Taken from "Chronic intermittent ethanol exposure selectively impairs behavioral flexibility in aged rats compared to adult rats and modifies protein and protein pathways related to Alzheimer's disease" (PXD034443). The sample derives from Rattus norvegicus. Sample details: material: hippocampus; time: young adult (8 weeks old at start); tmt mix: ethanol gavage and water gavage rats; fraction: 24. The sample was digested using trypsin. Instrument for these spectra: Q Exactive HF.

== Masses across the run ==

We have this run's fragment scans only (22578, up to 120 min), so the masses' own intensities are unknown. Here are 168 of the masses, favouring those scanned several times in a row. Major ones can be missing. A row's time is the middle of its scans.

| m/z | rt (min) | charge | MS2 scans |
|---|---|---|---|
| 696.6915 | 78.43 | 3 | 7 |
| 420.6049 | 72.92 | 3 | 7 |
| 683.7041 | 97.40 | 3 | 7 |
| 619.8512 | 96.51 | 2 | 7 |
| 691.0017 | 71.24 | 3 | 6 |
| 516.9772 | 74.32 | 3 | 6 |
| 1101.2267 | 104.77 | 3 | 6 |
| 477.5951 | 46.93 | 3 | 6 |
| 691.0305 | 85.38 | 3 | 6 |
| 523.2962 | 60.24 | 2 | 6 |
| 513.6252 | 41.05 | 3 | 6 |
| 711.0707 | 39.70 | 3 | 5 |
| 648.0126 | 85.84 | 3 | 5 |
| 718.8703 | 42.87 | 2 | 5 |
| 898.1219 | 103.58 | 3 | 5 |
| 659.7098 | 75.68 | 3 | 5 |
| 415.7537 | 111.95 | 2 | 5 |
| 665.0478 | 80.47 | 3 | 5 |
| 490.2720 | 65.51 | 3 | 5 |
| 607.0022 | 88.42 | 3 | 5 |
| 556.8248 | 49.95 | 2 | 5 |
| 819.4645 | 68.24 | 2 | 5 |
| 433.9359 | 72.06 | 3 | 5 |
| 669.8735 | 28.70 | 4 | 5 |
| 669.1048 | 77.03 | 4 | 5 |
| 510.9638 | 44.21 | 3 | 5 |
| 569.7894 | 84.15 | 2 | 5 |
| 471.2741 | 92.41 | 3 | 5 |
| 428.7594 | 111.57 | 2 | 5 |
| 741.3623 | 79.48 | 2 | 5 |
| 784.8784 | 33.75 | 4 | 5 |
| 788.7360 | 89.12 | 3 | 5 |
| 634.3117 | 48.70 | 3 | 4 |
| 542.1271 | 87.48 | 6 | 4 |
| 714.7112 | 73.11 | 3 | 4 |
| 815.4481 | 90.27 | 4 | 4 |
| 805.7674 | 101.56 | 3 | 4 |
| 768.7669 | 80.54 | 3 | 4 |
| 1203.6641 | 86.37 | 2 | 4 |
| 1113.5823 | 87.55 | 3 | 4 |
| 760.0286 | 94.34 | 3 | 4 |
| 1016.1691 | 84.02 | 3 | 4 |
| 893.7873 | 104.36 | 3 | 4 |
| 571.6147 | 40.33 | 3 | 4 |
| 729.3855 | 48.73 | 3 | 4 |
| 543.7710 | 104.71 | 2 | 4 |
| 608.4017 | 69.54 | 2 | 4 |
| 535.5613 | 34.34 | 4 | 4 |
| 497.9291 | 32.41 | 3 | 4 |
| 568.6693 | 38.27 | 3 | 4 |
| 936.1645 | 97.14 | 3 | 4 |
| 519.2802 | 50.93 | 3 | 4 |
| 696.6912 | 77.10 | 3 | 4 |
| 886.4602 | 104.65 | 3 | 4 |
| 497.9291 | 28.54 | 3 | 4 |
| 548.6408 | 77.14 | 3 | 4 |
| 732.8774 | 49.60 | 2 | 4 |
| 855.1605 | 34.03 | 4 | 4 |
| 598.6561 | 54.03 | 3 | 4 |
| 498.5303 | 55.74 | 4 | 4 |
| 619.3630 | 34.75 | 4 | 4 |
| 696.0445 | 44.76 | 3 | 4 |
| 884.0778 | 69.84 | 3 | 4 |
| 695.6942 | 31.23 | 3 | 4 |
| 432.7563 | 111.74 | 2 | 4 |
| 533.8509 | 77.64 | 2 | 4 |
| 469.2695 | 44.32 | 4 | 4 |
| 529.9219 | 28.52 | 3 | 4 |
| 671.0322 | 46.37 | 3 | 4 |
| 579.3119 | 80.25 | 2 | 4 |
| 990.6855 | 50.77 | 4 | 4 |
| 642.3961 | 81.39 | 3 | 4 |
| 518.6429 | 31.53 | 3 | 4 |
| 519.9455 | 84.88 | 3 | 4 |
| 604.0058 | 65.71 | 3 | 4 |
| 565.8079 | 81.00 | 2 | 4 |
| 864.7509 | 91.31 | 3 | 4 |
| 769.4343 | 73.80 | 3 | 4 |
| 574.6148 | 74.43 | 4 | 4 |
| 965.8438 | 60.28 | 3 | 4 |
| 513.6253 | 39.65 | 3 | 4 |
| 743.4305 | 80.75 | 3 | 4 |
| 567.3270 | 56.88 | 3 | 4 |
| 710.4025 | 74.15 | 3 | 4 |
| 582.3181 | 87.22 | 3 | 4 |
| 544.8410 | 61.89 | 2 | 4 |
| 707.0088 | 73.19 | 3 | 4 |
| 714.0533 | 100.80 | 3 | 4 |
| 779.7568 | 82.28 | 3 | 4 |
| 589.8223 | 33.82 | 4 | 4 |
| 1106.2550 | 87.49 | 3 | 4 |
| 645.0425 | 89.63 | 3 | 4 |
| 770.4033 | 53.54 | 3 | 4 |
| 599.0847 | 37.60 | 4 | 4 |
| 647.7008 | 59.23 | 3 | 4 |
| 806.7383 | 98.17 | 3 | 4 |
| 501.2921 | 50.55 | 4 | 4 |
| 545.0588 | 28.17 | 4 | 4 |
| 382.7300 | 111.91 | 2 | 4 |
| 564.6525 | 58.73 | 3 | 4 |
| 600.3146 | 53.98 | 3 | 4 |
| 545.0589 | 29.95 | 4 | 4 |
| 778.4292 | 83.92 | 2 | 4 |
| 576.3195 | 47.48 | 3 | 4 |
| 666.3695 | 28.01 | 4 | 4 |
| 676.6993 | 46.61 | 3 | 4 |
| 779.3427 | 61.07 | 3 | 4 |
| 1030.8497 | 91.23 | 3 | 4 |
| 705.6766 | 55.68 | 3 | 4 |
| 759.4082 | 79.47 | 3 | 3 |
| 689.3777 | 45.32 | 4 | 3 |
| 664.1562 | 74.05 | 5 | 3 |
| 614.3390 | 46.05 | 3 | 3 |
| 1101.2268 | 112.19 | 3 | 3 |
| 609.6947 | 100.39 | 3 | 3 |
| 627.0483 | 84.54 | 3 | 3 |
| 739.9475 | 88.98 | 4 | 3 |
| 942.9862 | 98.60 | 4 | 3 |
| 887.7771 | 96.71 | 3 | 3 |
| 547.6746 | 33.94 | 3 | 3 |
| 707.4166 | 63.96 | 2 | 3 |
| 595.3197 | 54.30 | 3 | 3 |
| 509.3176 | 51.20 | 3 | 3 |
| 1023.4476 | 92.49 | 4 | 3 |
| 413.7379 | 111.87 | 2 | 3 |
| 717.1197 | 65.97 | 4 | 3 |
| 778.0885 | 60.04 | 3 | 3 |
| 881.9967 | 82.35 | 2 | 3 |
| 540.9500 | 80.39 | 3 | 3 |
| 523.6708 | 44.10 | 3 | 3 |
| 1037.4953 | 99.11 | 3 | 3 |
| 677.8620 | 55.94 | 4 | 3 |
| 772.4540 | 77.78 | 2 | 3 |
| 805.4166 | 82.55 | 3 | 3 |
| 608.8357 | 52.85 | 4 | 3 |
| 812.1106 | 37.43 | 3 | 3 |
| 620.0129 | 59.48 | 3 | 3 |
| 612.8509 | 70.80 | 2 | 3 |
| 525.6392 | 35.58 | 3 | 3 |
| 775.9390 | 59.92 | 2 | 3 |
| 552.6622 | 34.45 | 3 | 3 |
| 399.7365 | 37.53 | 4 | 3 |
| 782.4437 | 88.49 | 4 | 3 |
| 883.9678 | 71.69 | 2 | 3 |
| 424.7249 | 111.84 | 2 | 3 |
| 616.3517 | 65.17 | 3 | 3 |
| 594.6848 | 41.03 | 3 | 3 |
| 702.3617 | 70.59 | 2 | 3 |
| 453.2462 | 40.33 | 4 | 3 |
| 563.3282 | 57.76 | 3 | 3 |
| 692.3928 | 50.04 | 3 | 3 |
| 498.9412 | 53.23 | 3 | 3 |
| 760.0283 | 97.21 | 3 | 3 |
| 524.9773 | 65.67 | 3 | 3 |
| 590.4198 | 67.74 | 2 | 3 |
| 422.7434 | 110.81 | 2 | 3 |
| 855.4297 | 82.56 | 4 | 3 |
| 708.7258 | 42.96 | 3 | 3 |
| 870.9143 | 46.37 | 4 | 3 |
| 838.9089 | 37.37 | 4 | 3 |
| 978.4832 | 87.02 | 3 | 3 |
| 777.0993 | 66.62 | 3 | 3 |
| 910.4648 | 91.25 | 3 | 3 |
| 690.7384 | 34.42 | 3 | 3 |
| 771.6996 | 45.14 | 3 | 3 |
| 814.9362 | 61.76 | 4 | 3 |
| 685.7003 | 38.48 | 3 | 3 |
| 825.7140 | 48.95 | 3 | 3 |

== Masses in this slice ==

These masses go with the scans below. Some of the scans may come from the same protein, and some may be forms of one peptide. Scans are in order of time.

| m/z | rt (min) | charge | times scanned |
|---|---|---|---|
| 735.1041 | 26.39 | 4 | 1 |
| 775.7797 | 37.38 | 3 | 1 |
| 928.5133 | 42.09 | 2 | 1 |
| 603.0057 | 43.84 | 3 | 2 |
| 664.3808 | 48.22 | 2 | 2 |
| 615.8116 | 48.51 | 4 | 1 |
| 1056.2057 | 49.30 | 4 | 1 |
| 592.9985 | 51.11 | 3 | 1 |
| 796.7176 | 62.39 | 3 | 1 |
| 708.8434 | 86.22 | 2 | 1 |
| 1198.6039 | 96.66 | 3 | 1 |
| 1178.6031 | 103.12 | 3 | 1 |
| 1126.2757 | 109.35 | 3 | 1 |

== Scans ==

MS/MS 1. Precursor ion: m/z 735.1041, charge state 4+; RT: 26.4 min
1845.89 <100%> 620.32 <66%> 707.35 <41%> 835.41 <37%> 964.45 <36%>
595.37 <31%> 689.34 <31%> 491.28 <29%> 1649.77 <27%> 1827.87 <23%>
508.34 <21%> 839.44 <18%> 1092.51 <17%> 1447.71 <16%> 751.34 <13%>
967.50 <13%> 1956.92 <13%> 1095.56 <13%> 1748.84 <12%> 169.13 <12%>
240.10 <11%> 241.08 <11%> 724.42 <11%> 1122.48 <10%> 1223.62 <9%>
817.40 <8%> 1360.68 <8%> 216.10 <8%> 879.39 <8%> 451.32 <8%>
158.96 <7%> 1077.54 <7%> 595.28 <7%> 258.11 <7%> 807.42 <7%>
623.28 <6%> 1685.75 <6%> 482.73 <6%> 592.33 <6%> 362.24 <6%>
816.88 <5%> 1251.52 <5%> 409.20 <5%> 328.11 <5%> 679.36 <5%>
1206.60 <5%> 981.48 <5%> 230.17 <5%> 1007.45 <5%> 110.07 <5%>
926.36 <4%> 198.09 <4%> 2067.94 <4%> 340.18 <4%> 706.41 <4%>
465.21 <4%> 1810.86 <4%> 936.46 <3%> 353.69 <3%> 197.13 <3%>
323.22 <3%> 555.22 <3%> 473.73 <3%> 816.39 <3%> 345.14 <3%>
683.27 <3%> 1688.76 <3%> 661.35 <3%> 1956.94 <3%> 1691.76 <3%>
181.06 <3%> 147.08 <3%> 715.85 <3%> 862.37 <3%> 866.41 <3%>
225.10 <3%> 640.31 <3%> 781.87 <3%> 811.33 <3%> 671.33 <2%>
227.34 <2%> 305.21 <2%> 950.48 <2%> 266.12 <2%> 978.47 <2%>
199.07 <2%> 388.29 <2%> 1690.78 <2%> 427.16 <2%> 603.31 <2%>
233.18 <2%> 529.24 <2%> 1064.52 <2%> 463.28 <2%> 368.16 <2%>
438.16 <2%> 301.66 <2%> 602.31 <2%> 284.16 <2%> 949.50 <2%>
Candidates, best first: {"[+304.2071]-GEESQEQPVSDSHQQQDESGK[+304.2071]": 0.99}
Source protein: SPARC-like protein 1 (Sparcl1, P24054)
Fragment ions: 110.07 imm H | 169.13 int(PV-CO) | 197.13 int(PV) | 198.09 int(SQ-H2O) | 216.10 int(SQ) | 225.10 int(SH) | 240.10 int(QE-H2O) | 258.11 int(QE) | 266.12 int(HQ) | 284.16 int(PVS) | 305.21 tag ion | 345.14 int(ESQ) | 362.24 b1 | 427.16 int(SDSH) | 451.32 y1 | 463.28 a2 | 491.28 b2 | 508.34 y2 | 592.33 a3 | 595.37 y3 | 602.31 b3-H2O | 603.31 y8-H2O^2+ | 620.32 b3 | 623.28 int(PVSDSH) | 679.36 a4 | 689.34 b4-H2O | 706.41 y4-H2O | 707.35 b4 | 715.85 y10-NH3^2+ | 724.42 y4 | 781.87 y11^2+ | 807.42 a5 | 816.39 y19^3+ | 816.88 y12-NH3^2+ | 817.40 b5-H2O | 835.41 b5 | 839.44 y5 | 866.41 y13-NH3^2+ | 936.46 a6 | 949.50 y6-H2O | 950.48 y6-NH3 | 964.45 b6 | 967.50 y6 | 978.47 y15-H2O^2+ | 1064.52 a7 | 1077.54 y7-H2O | 1092.51 b7 | 1095.56 y7 | 1206.60 y8-NH3 | 1223.62 y8 | 1360.68 y9 | 1447.71 y10 | 1649.77 y12 | 1748.84 y13 | 1827.87 y14-H2O | 1845.89 y14 | 1956.92 y15-NH3

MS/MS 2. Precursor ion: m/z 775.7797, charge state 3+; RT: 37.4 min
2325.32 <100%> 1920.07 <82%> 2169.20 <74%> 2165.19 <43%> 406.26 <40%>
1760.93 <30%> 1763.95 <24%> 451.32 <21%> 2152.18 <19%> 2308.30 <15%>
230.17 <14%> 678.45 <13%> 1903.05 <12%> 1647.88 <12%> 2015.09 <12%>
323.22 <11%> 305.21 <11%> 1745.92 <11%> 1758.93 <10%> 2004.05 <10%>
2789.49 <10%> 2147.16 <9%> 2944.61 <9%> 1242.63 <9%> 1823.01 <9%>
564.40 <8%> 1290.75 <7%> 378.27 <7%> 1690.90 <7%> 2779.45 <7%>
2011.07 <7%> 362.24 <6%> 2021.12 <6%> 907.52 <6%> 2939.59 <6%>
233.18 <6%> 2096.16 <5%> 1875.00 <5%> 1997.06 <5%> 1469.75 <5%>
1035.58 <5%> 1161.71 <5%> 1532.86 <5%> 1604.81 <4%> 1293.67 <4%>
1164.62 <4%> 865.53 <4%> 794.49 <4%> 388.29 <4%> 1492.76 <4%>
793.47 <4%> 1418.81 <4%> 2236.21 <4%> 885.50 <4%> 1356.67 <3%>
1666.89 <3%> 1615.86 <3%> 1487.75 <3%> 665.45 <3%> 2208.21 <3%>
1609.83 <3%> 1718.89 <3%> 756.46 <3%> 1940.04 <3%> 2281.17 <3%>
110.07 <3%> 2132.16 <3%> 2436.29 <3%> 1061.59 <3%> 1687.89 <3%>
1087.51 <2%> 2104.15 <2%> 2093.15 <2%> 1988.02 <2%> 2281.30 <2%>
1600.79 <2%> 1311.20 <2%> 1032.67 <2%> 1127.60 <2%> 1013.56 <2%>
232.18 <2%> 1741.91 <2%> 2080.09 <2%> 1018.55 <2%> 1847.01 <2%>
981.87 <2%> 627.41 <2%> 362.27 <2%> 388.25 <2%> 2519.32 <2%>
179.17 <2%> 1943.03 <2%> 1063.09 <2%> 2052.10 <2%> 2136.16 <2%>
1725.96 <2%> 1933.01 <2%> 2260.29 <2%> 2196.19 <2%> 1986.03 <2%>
Candidates, best first: {"[+304.2071]-TPPK[+304.2071]EEQNDNLK[+304.2071]": 0.99}
Source protein: Protein odr-4 homolog (Odr4, A0A8I6AVP7)
Fragment ions: 305.21 tag ion | 378.27 a1 | 406.26 b1 | 451.32 y1 | 564.40 y2 | 627.41 int(PPK[+304.2071]) | 678.45 y3 | 756.46 int(PPK[+304.2071]E) | 793.47 y4 | 885.50 int(PPK[+304.2071]EE) | 907.52 y5 | 1013.56 int(PPK[+304.2071]EEQ) | 1018.55 y6-NH3 | 1032.67 b4 | 1035.58 y6 | 1161.71 b5 | 1164.62 y7 | 1290.75 b6 | 1293.67 y8 | 1418.81 b7 | 1532.86 b8 | 1647.88 b9 | 1725.96 y9 | 1823.01 y10 | 1847.01 a11 | 1875.00 b11 | 1903.05 y11-NH3 | 1920.07 y11 | 2325.32 precursor

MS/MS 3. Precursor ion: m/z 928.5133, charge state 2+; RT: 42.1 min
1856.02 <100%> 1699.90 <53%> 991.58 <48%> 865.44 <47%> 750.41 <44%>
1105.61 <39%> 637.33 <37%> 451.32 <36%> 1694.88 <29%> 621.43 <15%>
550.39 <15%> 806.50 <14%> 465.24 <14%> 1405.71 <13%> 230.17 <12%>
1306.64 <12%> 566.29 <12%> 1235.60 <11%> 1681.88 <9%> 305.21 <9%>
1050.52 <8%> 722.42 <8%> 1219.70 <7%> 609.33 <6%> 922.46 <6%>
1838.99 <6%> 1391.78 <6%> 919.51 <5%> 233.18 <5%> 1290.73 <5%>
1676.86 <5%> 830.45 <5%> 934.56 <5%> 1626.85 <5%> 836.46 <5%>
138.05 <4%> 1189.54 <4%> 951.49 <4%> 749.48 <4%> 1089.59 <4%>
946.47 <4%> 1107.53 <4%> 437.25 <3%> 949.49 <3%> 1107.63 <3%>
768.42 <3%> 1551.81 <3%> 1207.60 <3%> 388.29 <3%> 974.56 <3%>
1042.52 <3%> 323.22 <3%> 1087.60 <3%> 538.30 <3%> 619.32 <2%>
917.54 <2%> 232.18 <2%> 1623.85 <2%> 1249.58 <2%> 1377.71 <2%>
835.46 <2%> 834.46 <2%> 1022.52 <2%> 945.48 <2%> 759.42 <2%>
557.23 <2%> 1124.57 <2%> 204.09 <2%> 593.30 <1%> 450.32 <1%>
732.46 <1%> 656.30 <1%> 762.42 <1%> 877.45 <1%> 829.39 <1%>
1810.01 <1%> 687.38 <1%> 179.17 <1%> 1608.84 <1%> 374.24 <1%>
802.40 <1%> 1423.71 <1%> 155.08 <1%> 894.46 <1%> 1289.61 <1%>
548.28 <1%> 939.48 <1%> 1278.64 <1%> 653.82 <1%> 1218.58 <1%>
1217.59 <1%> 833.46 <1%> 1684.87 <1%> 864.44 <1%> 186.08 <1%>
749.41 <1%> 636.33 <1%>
Candidates, best first: {"[+304.2071]-C[+57.0215]TAIN[+0.9840]GQGQAVK[+304.2071]": 0.99}
Source protein: Intercellular adhesion molecule 5 (Icam5, D4A435)
Fragment ions: 305.21 tag ion | 437.25 a1 | 451.32 y1 | 465.24 b1 | 538.30 a2 | 548.28 b2-H2O | 550.39 y2 | 566.29 b2 | 609.33 a3 | 619.32 b3-H2O | 621.43 y3 | 637.33 b3 | 722.42 a4 | 732.46 y4-NH3 | 749.48 y4 | 750.41 b4 | 806.50 y5 | 865.44 b5 | 894.46 a6 | 917.54 y6-NH3 | 919.51 precursor-H2O^2+ | 922.46 b6 | 934.56 y6 | 974.56 y7-NH3 | 991.58 y7 | 1022.52 a7 | 1050.52 b7 | 1089.59 y8-NH3 | 1207.60 a9 | 1217.59 b9-H2O | 1218.58 b9-NH3 | 1219.70 y9 | 1235.60 b9 | 1278.64 a10 | 1289.61 b10-NH3 | 1290.73 y10 | 1306.64 b10 | 1377.71 a11 | 1391.78 y11 | 1405.71 b11 | 1856.02 precursor

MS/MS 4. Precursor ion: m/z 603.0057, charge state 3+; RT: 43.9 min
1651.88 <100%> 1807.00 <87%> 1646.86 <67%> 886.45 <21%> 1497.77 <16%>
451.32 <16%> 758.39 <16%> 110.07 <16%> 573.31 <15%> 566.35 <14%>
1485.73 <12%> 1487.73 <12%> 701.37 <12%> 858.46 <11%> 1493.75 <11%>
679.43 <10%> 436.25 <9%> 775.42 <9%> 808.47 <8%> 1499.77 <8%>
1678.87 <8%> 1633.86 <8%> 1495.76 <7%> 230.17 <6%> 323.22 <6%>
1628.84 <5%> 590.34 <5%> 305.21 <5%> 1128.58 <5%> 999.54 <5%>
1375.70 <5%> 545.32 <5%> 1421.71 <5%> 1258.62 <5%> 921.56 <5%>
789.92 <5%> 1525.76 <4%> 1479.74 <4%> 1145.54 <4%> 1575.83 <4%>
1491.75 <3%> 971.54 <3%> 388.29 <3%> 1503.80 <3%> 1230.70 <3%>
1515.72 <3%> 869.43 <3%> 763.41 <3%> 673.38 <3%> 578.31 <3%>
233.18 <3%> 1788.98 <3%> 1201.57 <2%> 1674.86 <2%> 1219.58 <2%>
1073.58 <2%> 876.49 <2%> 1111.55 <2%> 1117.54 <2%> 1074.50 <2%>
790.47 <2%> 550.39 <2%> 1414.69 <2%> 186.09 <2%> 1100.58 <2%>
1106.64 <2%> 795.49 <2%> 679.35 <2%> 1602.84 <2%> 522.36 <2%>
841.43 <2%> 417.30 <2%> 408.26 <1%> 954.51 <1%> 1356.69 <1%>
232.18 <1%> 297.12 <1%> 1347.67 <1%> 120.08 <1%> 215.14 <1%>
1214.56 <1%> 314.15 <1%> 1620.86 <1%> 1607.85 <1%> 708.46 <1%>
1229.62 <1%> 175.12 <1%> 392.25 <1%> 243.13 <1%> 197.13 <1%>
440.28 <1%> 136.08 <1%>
Candidates, best first: {"[+304.2071]-MHQGQLEIDK[+304.2071]": 0.99}
Source protein: Phosphatidate cytidylyltransferase, mitochondrial (Tamm41, D3ZKT0)
Fragment ions: 110.07 imm H | 305.21 tag ion | 314.15 int(QGQ) | 408.26 a1 | 436.25 b1 | 451.32 y1 | 545.32 a2 | 566.35 y2 | 573.31 b2 | 673.38 a3 | 679.43 y3 | 701.37 b3 | 758.39 b4 | 790.47 y4-H2O | 808.47 y4 | 858.46 a5 | 869.43 b5-NH3 | 886.45 b5 | 921.56 y5 | 971.54 a6 | 999.54 b6 | 1100.58 a7 | 1106.64 y7 | 1111.55 b7-NH3 | 1128.58 b7 | 1356.69 b9 | 1807.00 precursor

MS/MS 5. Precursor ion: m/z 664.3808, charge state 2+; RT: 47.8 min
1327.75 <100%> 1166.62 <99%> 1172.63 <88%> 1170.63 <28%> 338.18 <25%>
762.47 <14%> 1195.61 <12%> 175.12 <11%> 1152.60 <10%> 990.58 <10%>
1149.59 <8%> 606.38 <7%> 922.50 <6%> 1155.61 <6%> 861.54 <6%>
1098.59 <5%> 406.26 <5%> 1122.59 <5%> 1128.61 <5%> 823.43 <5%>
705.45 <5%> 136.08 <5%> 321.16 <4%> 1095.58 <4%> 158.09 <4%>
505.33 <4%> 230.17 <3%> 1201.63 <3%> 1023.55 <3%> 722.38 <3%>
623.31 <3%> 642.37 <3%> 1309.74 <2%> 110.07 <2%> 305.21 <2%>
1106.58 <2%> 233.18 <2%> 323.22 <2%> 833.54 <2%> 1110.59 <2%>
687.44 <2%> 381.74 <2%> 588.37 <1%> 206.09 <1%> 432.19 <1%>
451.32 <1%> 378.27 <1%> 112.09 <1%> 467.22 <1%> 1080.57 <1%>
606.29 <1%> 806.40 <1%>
Candidates, best first: {"[+304.2071]-TVTVGVEYR": 0.99}
Source protein: Intercellular adhesion molecule 5 (Icam5, D4A435)
Fragment ions: 112.09 imm R-NH3 | 136.08 imm Y | 158.09 y1-NH3 | 175.12 y1 | 305.21 tag ion | 321.16 y2-NH3 | 338.18 y2 | 378.27 a1 | 406.26 b1 | 467.22 y3 | 505.33 b2 | 588.37 b3-H2O | 606.29 y5-NH3 | 606.38 b3 | 623.31 y5 | 687.44 b4-H2O | 705.45 b4 | 722.38 y6 | 762.47 b5 | 806.40 y7-NH3 | 823.43 y7 | 833.54 a6 | 861.54 b6 | 922.50 y8 | 990.58 b7 | 1327.75 precursor

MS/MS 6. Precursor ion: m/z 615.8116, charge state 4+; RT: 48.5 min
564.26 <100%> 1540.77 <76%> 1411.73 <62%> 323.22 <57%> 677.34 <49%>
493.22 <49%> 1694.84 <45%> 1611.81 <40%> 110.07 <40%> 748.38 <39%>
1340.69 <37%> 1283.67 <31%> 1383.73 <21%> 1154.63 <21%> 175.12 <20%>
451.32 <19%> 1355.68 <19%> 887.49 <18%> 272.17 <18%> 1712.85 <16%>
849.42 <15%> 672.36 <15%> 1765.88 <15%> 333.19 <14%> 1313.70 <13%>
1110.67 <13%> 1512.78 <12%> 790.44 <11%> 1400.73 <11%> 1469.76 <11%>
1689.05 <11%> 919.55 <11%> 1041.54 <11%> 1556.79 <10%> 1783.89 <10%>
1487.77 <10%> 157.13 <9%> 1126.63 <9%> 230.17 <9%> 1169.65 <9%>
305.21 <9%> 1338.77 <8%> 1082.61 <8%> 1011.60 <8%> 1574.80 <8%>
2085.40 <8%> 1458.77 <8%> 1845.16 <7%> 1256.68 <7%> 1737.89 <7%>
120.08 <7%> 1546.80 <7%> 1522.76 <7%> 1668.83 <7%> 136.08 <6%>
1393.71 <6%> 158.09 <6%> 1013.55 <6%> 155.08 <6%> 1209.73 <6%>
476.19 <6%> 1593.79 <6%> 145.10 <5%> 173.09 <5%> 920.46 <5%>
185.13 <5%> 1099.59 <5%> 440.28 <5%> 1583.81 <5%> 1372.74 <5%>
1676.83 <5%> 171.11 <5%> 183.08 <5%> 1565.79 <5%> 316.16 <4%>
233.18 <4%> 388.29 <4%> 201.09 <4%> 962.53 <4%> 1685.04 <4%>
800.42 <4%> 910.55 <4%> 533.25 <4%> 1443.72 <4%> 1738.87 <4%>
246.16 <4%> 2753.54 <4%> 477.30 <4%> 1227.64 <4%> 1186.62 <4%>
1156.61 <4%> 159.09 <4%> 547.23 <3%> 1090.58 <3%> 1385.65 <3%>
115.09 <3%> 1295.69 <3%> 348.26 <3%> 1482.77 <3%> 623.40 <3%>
Candidates, best first: {"[+304.2071]-PSHQTWLEGAEATALAC[+57.0215]SAR": 0.95}
Source protein: Intercellular adhesion molecule 5 (Icam5, D4A435)
Fragment ions: 110.07 imm H | 145.10 int(AT-CO) | 155.08 int(AT-H2O) | 157.13 int(AL-CO) | 158.09 y1-NH3 | 159.09 imm W | 173.09 int(AT) | 175.12 y1 | 183.08 int(AE-H2O) | 185.13 int(AL) | 201.09 int(AE) | 246.16 y2 | 305.21 tag ion | 316.16 y3-NH3 | 333.19 y3 | 476.19 y4-NH3 | 493.22 y4 | 547.23 y5-NH3 | 564.26 y5 | 677.34 y6 | 748.38 y7 | 849.42 y8 | 920.46 y9 | 1013.55 a6 | 1041.54 b6 | 1126.63 a7 | 1154.63 b7 | 1283.67 b8 | 1340.69 b9 | 1383.73 a10 | 1393.71 b10-H2O | 1411.73 b10 | 1512.78 a11 | 1522.76 b11-H2O | 1540.77 b11 | 1583.81 a12 | 1593.79 b12-H2O | 1611.81 b12 | 1694.84 b13-H2O | 1712.85 b13 | 1765.88 b14-H2O | 1783.89 b14

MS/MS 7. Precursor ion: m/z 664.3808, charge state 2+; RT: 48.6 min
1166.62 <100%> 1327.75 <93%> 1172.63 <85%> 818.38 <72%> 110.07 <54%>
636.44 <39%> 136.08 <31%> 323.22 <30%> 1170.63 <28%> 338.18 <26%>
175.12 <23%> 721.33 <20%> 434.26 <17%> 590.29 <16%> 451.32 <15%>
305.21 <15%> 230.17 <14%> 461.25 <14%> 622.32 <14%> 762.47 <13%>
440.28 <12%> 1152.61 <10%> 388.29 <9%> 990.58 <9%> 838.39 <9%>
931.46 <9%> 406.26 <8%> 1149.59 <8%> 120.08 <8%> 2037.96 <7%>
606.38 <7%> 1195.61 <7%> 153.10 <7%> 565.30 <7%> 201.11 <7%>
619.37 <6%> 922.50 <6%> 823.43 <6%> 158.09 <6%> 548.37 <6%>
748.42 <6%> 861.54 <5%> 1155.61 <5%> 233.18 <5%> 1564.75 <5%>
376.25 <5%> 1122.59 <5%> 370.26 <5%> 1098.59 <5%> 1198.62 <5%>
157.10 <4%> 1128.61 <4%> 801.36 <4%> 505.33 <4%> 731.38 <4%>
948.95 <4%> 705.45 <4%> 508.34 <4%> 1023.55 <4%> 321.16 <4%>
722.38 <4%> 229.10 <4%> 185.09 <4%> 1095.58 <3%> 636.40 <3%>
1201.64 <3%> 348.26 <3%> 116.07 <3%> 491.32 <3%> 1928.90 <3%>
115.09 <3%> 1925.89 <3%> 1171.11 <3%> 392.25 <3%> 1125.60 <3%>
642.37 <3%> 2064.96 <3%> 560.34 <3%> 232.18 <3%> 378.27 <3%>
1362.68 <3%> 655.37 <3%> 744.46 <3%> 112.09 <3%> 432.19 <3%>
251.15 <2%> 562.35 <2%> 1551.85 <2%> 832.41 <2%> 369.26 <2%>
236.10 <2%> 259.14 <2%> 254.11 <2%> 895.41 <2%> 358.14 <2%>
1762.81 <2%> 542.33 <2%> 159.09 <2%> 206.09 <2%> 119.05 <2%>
The same precursor as scan 5. Recurring here: that scan's b5, b6, b7, y1, y2, y6, y7 and y8.
Candidates, best first: {"[+304.2071]-TVTVGVEYR": 0.99}
Source protein: Intercellular adhesion molecule 5 (Icam5, D4A435)
Fragment ions: 112.09 imm R-NH3 | 136.08 imm Y | 158.09 y1-NH3 | 175.12 y1 | 305.21 tag ion | 321.16 y2-NH3 | 338.18 y2 | 378.27 a1 | 406.26 b1 | 505.33 b2 | 606.38 b3 | 655.37 precursor-H2O^2+ | 705.45 b4 | 722.38 y6 | 744.46 b5-H2O | 762.47 b5 | 823.43 y7 | 861.54 b6 | 922.50 y8 | 990.58 b7 | 1327.75 precursor

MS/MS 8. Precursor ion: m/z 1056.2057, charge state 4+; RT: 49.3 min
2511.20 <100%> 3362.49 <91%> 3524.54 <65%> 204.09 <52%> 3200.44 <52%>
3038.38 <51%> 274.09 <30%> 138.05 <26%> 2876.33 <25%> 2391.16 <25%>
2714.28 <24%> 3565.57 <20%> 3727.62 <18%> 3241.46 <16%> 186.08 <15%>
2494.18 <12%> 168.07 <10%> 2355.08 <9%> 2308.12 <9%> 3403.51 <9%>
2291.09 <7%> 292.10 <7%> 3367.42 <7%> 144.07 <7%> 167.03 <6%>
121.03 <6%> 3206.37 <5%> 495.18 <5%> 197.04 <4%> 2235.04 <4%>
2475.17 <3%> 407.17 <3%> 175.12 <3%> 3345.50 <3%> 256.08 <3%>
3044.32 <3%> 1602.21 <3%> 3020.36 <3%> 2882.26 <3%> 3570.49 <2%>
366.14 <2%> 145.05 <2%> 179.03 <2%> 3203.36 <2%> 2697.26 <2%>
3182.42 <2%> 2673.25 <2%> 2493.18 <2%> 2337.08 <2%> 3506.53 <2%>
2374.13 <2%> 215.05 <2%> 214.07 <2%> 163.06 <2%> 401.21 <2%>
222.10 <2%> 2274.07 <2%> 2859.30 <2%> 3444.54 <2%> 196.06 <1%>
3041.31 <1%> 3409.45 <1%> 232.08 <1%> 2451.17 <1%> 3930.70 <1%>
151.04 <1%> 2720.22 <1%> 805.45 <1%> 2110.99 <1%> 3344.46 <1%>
Candidates, best first: unidentified

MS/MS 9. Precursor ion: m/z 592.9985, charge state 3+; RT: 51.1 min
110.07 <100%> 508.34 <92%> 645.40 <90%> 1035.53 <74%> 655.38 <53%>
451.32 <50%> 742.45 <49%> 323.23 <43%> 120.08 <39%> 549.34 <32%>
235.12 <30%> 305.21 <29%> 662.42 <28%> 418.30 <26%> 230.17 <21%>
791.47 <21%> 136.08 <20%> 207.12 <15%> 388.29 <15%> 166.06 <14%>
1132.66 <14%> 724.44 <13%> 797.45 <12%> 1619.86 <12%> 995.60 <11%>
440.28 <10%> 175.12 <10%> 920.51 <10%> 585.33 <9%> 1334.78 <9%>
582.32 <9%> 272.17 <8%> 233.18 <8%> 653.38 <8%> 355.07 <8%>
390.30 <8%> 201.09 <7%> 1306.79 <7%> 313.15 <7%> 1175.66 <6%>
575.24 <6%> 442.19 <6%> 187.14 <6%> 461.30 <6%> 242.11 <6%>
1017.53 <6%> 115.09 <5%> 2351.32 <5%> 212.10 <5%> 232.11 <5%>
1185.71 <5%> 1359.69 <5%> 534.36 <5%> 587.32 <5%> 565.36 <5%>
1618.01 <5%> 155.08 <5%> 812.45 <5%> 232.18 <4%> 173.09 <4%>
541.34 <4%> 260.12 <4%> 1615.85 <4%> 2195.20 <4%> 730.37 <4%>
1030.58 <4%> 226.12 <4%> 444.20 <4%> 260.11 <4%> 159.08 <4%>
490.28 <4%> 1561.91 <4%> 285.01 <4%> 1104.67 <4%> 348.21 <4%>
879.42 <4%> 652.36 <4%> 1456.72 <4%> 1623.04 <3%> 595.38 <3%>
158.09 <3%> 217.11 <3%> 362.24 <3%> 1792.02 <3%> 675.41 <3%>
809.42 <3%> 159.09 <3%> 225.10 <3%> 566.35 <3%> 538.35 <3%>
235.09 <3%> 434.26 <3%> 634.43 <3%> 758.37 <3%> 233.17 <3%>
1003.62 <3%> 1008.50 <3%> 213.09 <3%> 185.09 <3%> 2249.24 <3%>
Candidates, best first: {"[+304.2071]-LMLEEDPHGK[+304.2071]": 0.99}
Source protein: Intercellular adhesion molecule 2 (Icam2, F7F7V6)
Fragment ions: 110.07 imm H | 185.09 int(DP-CO) | 207.12 int(PH-CO) | 213.09 int(DP) | 235.12 int(PH) | 305.21 tag ion | 390.30 a1 | 418.30 b1 | 451.32 y1 | 508.34 y2 | 549.34 b2 | 634.43 a3 | 645.40 y3 | 662.42 b3 | 724.44 y4-H2O | 742.45 y4 | 791.47 b4 | 920.51 b5 | 1017.53 b6-H2O | 1035.53 b6 | 1359.69 y9

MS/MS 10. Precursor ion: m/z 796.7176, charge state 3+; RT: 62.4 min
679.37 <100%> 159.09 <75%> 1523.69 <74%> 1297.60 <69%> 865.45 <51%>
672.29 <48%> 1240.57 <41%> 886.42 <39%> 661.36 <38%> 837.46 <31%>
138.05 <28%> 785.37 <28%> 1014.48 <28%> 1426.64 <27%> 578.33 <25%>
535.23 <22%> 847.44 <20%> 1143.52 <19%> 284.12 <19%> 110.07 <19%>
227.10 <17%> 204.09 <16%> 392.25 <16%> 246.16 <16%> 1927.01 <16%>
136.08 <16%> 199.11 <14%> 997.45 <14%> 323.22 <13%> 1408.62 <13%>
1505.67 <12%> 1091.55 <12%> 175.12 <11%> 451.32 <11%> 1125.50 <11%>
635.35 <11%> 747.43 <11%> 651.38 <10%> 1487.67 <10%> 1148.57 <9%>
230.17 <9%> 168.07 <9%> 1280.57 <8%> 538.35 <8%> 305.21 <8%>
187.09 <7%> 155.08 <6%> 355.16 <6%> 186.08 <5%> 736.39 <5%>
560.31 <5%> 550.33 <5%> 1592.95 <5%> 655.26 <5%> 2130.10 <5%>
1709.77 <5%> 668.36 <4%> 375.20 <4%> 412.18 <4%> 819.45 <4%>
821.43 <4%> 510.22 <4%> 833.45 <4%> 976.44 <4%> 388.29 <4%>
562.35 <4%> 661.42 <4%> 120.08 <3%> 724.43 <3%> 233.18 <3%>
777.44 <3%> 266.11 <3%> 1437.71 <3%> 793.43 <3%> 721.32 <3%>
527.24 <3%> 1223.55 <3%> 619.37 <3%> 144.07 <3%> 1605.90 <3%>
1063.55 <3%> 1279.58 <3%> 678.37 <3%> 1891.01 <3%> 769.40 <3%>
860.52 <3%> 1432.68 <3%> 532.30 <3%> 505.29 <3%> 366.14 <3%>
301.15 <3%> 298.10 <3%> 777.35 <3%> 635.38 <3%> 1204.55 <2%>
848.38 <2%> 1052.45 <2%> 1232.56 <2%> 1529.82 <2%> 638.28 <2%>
Candidates, best first: {"[+304.2071]-SWTWPEGPEQTLHC[+57.0215]EAR": 0.99}
Source protein: Intercellular adhesion molecule 5 (Icam5, D4A435)
Fragment ions: 110.07 imm H | 155.08 int(GP) | 159.09 imm W | 175.12 y1 | 199.11 int(PE-CO) | 227.10 int(PE) | 246.16 y2 | 266.11 int(PEG-H2O) | 284.12 int(PEG) | 298.10 int(HC[+57.0215]) | 305.21 tag ion | 355.16 int(PEQ) | 375.20 y3 | 392.25 b1 | 412.18 int(GPEQ) | 510.22 int(PEGPE) | 535.23 y4 | 550.33 a2 | 560.31 b2-H2O | 578.33 b2 | 638.28 int(PEGPEQ) | 651.38 a3 | 655.26 y5-NH3 | 661.36 b3-H2O | 672.29 y5 | 679.37 b3 | 785.37 y6 | 837.46 a4 | 847.44 b4-H2O | 865.45 b4 | 886.42 y7 | 997.45 y8-NH3 | 1014.48 y8 | 1063.55 a6 | 1091.55 b6 | 1125.50 y9-H2O | 1143.52 y9 | 1148.57 b7 | 1223.55 y10-NH3 | 1240.57 y10 | 1279.58 y11-H2O | 1280.57 y11-NH3 | 1297.60 y11 | 1408.62 y12-H2O | 1426.64 y12 | 1505.67 y13-H2O | 1523.69 y13 | 1709.77 y14

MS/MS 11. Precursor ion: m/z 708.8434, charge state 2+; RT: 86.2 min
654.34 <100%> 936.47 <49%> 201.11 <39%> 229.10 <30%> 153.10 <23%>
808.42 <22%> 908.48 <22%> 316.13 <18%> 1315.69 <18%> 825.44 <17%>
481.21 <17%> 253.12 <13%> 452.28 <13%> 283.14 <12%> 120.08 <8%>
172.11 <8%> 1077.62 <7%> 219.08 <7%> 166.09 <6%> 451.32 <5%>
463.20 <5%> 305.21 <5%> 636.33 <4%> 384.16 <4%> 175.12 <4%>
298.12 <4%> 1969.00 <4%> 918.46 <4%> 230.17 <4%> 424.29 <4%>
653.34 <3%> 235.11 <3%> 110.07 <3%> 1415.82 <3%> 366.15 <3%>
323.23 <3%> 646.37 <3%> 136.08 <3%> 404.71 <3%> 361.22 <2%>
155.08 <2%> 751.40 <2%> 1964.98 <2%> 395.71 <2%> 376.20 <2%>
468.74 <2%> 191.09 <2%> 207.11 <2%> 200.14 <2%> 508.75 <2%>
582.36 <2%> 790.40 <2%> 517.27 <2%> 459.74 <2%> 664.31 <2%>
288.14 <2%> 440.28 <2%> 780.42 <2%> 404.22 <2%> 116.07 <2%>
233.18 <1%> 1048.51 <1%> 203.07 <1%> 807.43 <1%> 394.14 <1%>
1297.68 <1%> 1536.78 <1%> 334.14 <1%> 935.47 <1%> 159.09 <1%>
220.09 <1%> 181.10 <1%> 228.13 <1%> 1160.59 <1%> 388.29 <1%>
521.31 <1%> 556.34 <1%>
Candidates, best first: {"[+304.2071]-FSDPGQPMSF": 0.99}
Source protein: Nucleosome assembly protein 1-like 4 (Nap1l4, Q5U2Z3)
Fragment ions: 120.08 imm F | 155.08 int(PG) | 166.09 y1 | 191.09 int(MS-CO) | 201.11 int(PM-CO) | 203.07 int(SD) | 219.08 int(MS) | 229.10 int(PM) | 235.11 y2-H2O | 253.12 y2 | 283.14 int(PGQ) | 298.12 int(PMS-H2O) | 305.21 tag ion | 316.13 int(PMS) | 366.15 y3-H2O | 384.16 y3 | 424.29 a1 | 452.28 b1 | 463.20 y4-H2O | 481.21 y4 | 521.31 b2-H2O | 636.33 b3-H2O | 654.34 b3 | 751.40 b4 | 780.42 a5 | 790.40 b5-H2O | 808.42 b5 | 908.48 a6 | 918.46 b6-H2O | 936.47 b6

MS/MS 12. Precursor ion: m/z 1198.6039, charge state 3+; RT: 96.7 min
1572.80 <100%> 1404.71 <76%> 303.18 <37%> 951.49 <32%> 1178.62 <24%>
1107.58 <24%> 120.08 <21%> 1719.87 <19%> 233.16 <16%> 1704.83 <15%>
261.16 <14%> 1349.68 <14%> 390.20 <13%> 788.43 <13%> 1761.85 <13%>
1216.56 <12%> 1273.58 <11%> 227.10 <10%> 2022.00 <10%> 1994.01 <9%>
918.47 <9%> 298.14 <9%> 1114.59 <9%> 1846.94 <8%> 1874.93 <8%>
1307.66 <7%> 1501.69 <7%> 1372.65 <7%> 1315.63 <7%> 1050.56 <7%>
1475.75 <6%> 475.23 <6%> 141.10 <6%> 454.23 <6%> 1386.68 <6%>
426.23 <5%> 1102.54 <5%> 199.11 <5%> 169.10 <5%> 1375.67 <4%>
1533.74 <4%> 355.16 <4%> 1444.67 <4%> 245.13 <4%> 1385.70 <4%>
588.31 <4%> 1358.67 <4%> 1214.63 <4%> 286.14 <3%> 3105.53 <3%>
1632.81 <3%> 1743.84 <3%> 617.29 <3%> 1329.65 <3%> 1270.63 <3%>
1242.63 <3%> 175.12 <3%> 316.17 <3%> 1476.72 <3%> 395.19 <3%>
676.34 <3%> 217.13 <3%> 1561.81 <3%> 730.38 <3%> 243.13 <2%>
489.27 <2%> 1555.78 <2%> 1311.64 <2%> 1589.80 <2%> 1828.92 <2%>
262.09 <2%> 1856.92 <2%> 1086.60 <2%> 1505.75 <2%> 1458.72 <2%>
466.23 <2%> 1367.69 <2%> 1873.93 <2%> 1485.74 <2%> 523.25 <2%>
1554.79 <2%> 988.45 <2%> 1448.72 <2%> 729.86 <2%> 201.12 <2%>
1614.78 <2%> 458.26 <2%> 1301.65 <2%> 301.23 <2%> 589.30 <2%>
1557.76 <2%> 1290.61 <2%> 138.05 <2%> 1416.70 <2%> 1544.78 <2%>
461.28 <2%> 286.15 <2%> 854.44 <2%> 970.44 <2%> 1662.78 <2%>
Candidates, best first: {"FLEVGSERPVTC[+57.0215]TLDGLFPAPEAGVYLSLGDQR": 0.99}
Source protein: Intercellular adhesion molecule 5 (Icam5, D4A435)
Fragment ions: 120.08 imm F | 141.10 int(PA-CO) | 169.10 int(PA) | 175.12 y1 | 199.11 int(PE-CO) | 201.12 int(VT) | 217.13 int(FP-CO) | 227.10 int(PE) | 233.16 a2 | 243.13 int(LE) | 245.13 int(FP) | 261.16 b2 | 262.09 int(TC[+57.0215]) | 286.14 int(EVG) | 286.15 y2-NH3 | 298.14 int(APE) | 303.18 y2 | 316.17 int(FPA) | 355.16 int(PEAG) | 390.20 b3 | 395.19 int(PAPE) | 454.23 int(PEAGV) | 461.28 a4 | 466.23 int(PAPEA) | 475.23 y4 | 489.27 b4 | 523.25 int(PAPEAG) | 588.31 y5 | 617.29 int(PEAGVY) | 729.86 b13-H2O^2+ | 788.43 y7 | 918.47 b8 | 951.49 y8 | 1050.56 y9 | 1086.60 a10 | 1107.58 y10 | 1114.59 b10 | 1178.62 y11 | 1307.66 y12 | 1375.67 b12 | 1404.71 y13 | 1448.72 a13 | 1475.75 y14 | 1476.72 b13 | 1554.79 y15-H2O | 1555.78 y15-NH3 | 1561.81 a14 | 1572.80 y15 | 1589.80 b14 | 1704.83 b15 | 1719.87 y16 | 1743.84 b16-H2O | 1761.85 b16 | 1846.94 a17 | 1856.92 b17-H2O | 1874.93 b17 | 1994.01 a18 | 2022.00 b18 | 3105.53 y29

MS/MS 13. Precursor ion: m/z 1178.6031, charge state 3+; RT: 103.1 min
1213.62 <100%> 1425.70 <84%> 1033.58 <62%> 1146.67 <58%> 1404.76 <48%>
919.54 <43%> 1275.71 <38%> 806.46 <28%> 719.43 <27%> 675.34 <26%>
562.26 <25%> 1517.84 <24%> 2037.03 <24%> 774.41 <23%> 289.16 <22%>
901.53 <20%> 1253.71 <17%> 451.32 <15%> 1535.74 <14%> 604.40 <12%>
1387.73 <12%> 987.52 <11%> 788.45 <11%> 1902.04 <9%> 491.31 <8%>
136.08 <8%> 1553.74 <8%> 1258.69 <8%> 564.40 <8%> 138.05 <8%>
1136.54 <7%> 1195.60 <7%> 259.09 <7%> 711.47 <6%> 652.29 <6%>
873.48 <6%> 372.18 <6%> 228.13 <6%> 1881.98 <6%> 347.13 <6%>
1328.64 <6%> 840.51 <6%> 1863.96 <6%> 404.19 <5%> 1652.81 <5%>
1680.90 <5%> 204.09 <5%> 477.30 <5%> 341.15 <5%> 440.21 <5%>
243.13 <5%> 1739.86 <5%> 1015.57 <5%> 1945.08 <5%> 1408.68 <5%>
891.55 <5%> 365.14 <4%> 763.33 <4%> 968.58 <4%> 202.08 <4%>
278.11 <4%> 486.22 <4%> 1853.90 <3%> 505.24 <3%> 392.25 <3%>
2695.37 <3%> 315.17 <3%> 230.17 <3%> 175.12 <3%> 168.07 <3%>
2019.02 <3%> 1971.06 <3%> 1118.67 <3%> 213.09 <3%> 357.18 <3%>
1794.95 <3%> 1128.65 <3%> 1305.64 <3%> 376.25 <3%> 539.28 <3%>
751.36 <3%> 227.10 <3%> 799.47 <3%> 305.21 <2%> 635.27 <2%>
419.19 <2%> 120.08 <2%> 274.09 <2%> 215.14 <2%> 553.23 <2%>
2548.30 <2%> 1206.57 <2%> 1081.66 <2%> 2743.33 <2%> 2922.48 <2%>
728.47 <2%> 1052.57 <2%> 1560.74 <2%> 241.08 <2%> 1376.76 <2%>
Candidates, best first: {"[+304.2071]-SVLDSLNLEEIYNSVQPDPENVVLGTDGGR": 0.99}
Source protein: SEC23-interacting protein (Sec23ip, A6IA18)
Fragment ions: 136.08 imm Y | 175.12 y1 | 202.08 int(NS) | 213.09 int(PD) | 215.14 int(LE-CO) | 227.10 int(PE) | 228.13 int(LN) | 241.08 int(EE-H2O) | 243.13 int(LE) | 259.09 int(EE) | 278.11 int(YN) | 289.16 y3 | 305.21 tag ion | 315.17 int(SLN) | 341.15 int(QPD) | 357.18 int(NLE) | 372.18 int(LEE) | 392.25 b1 | 404.19 y4 | 440.21 int(VQPD) | 486.22 int(NLEE) | 491.31 b2 | 505.24 y5 | 539.28 int(PENVV) | 553.23 int(PDPEN) | 562.26 y6 | 604.40 b3 | 652.29 int(PDPENV) | 675.34 y7 | 719.43 b4 | 774.41 y8 | 788.45 b5-H2O | 806.46 b5 | 873.48 y9 | 891.55 a6 | 901.53 b6-H2O | 919.54 b6 | 987.52 y10 | 1015.57 b7-H2O | 1033.58 b7 | 1118.67 a8 | 1128.65 b8-H2O | 1146.67 b8 | 1195.60 y12-H2O | 1213.62 y12 | 1258.69 b9-NH3 | 1275.71 b9 | 1328.64 y13 | 1376.76 a10 | 1387.73 b10-NH3 | 1404.76 b10 | 1408.68 y14-NH3 | 1425.70 y14 | 1517.84 b11 | 1535.74 y15-H2O | 1652.81 y16 | 1680.90 b12 | 1739.86 y17 | 1794.95 b13 | 1853.90 y18 | 1863.96 b14-H2O | 1881.98 b14

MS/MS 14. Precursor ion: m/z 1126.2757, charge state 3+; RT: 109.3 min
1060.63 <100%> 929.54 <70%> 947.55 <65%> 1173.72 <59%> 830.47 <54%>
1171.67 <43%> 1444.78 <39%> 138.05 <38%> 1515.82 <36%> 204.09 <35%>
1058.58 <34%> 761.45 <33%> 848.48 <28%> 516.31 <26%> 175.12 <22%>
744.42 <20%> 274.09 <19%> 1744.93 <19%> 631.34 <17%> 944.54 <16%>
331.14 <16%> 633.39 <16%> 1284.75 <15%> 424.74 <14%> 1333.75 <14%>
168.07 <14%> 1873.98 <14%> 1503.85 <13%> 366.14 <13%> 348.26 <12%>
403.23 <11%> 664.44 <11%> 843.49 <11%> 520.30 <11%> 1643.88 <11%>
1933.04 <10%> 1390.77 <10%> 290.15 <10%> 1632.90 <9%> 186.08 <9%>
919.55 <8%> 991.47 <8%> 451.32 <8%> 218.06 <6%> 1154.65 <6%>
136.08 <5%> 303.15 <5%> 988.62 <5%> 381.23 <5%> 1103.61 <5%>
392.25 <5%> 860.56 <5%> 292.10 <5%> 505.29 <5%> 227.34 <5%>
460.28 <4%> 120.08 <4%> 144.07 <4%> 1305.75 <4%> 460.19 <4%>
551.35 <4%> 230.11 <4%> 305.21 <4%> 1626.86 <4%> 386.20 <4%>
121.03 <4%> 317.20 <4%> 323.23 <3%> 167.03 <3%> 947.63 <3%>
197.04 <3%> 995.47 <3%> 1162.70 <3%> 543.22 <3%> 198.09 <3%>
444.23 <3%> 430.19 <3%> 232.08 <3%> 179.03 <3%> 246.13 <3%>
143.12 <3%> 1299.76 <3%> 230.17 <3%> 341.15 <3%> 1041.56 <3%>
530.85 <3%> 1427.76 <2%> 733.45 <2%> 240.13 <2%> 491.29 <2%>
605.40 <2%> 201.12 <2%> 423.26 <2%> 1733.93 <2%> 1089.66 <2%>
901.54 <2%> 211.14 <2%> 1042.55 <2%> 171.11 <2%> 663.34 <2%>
Candidates, best first: {"[+304.2071]-SQLQSVLLC[+57.0215]GIETQAC[+57.0215]ILNTVLDLLDR": 0.99}
Source protein: Isochorismatase domain containing 2A (Isoc2a, A0A8I6GL72)
Fragment ions: 143.12 int(GI-CO) | 171.11 int(GI) | 175.12 y1 | 201.12 int(TV) | 218.06 int(C[+57.0215]G) | 230.11 int(TQ) | 290.15 y2 | 305.21 tag ion | 331.14 int(LC[+57.0215]G) | 386.20 y3-NH3 | 392.25 b1 | 403.23 y3 | 430.19 int(ETQA) | 444.23 int(LLC[+57.0215]G) | 460.19 int(C[+57.0215]GIE) | 516.31 y4 | 520.30 b2 | 605.40 a3 | 631.34 y5 | 633.39 b3 | 733.45 a4 | 744.42 y6 | 761.45 b4 | 830.47 b5-H2O | 843.49 y7 | 848.48 b5 | 919.55 a6 | 929.54 b6-H2O | 944.54 y8 | 947.55 b6 | 1041.56 y9-NH3 | 1058.58 y9 | 1060.63 b7 | 1154.65 y10-NH3 | 1171.67 y10 | 1173.72 b8 | 1284.75 y11 | 1305.75 a9 | 1333.75 b9 | 1390.77 b10 | 1427.76 y12-NH3 | 1444.78 y12 | 1503.85 b11 | 1515.82 y13 | 1626.86 y14-NH3 | 1632.90 b12 | 1643.88 y14 | 1733.93 b13 | 1744.93 y15 | 1873.98 y16 | 1933.04 b15

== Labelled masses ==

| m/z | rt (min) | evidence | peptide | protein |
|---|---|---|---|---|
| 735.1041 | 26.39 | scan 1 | [+304.2071]-GEESQEQPVSDSHQQQDESGK[+304.2071] | Sparcl1 |
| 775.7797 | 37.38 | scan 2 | [+304.2071]-TPPK[+304.2071]EEQNDNLK[+304.2071] | Odr4 |
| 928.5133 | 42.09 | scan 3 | [+304.2071]-C[+57.0215]TAIN[+0.9840]GQGQAVK[+304.2071] | Icam5 |
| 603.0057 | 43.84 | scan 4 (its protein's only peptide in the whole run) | [+304.2071]-MHQGQLEIDK[+304.2071] | Tamm41 (rests on one peptide) |
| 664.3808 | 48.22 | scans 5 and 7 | [+304.2071]-TVTVGVEYR | Icam5 |
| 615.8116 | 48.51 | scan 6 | [+304.2071]-PSHQTWLEGAEATALAC[+57.0215]SAR | Icam5 |
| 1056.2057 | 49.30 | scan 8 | unlabelled | - |
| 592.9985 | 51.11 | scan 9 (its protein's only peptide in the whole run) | [+304.2071]-LMLEEDPHGK[+304.2071] | Icam2 (rests on one peptide) |
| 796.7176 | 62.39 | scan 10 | [+304.2071]-SWTWPEGPEQTLHC[+57.0215]EAR | Icam5 |
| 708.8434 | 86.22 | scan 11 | [+304.2071]-FSDPGQPMSF | Nap1l4 |
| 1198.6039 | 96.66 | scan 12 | FLEVGSERPVTC[+57.0215]TLDGLFPAPEAGVYLSLGDQR | Icam5 |
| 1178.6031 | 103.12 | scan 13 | [+304.2071]-SVLDSLNLEEIYNSVQPDPENVVLGTDGGR | Sec23ip |
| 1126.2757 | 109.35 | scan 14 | [+304.2071]-SQLQSVLLC[+57.0215]GIETQAC[+57.0215]ILNTVLDLLDR | Isoc2a |

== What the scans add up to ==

- Scans 3, 5, 6, 7, 10 and 12: 5 peptides of Intercellular adhesion molecule 5 (Icam5, D4A435). These scans cover residues 238-270, 418-434, 470-481, 673-692 and 736-744 of its 917 residues.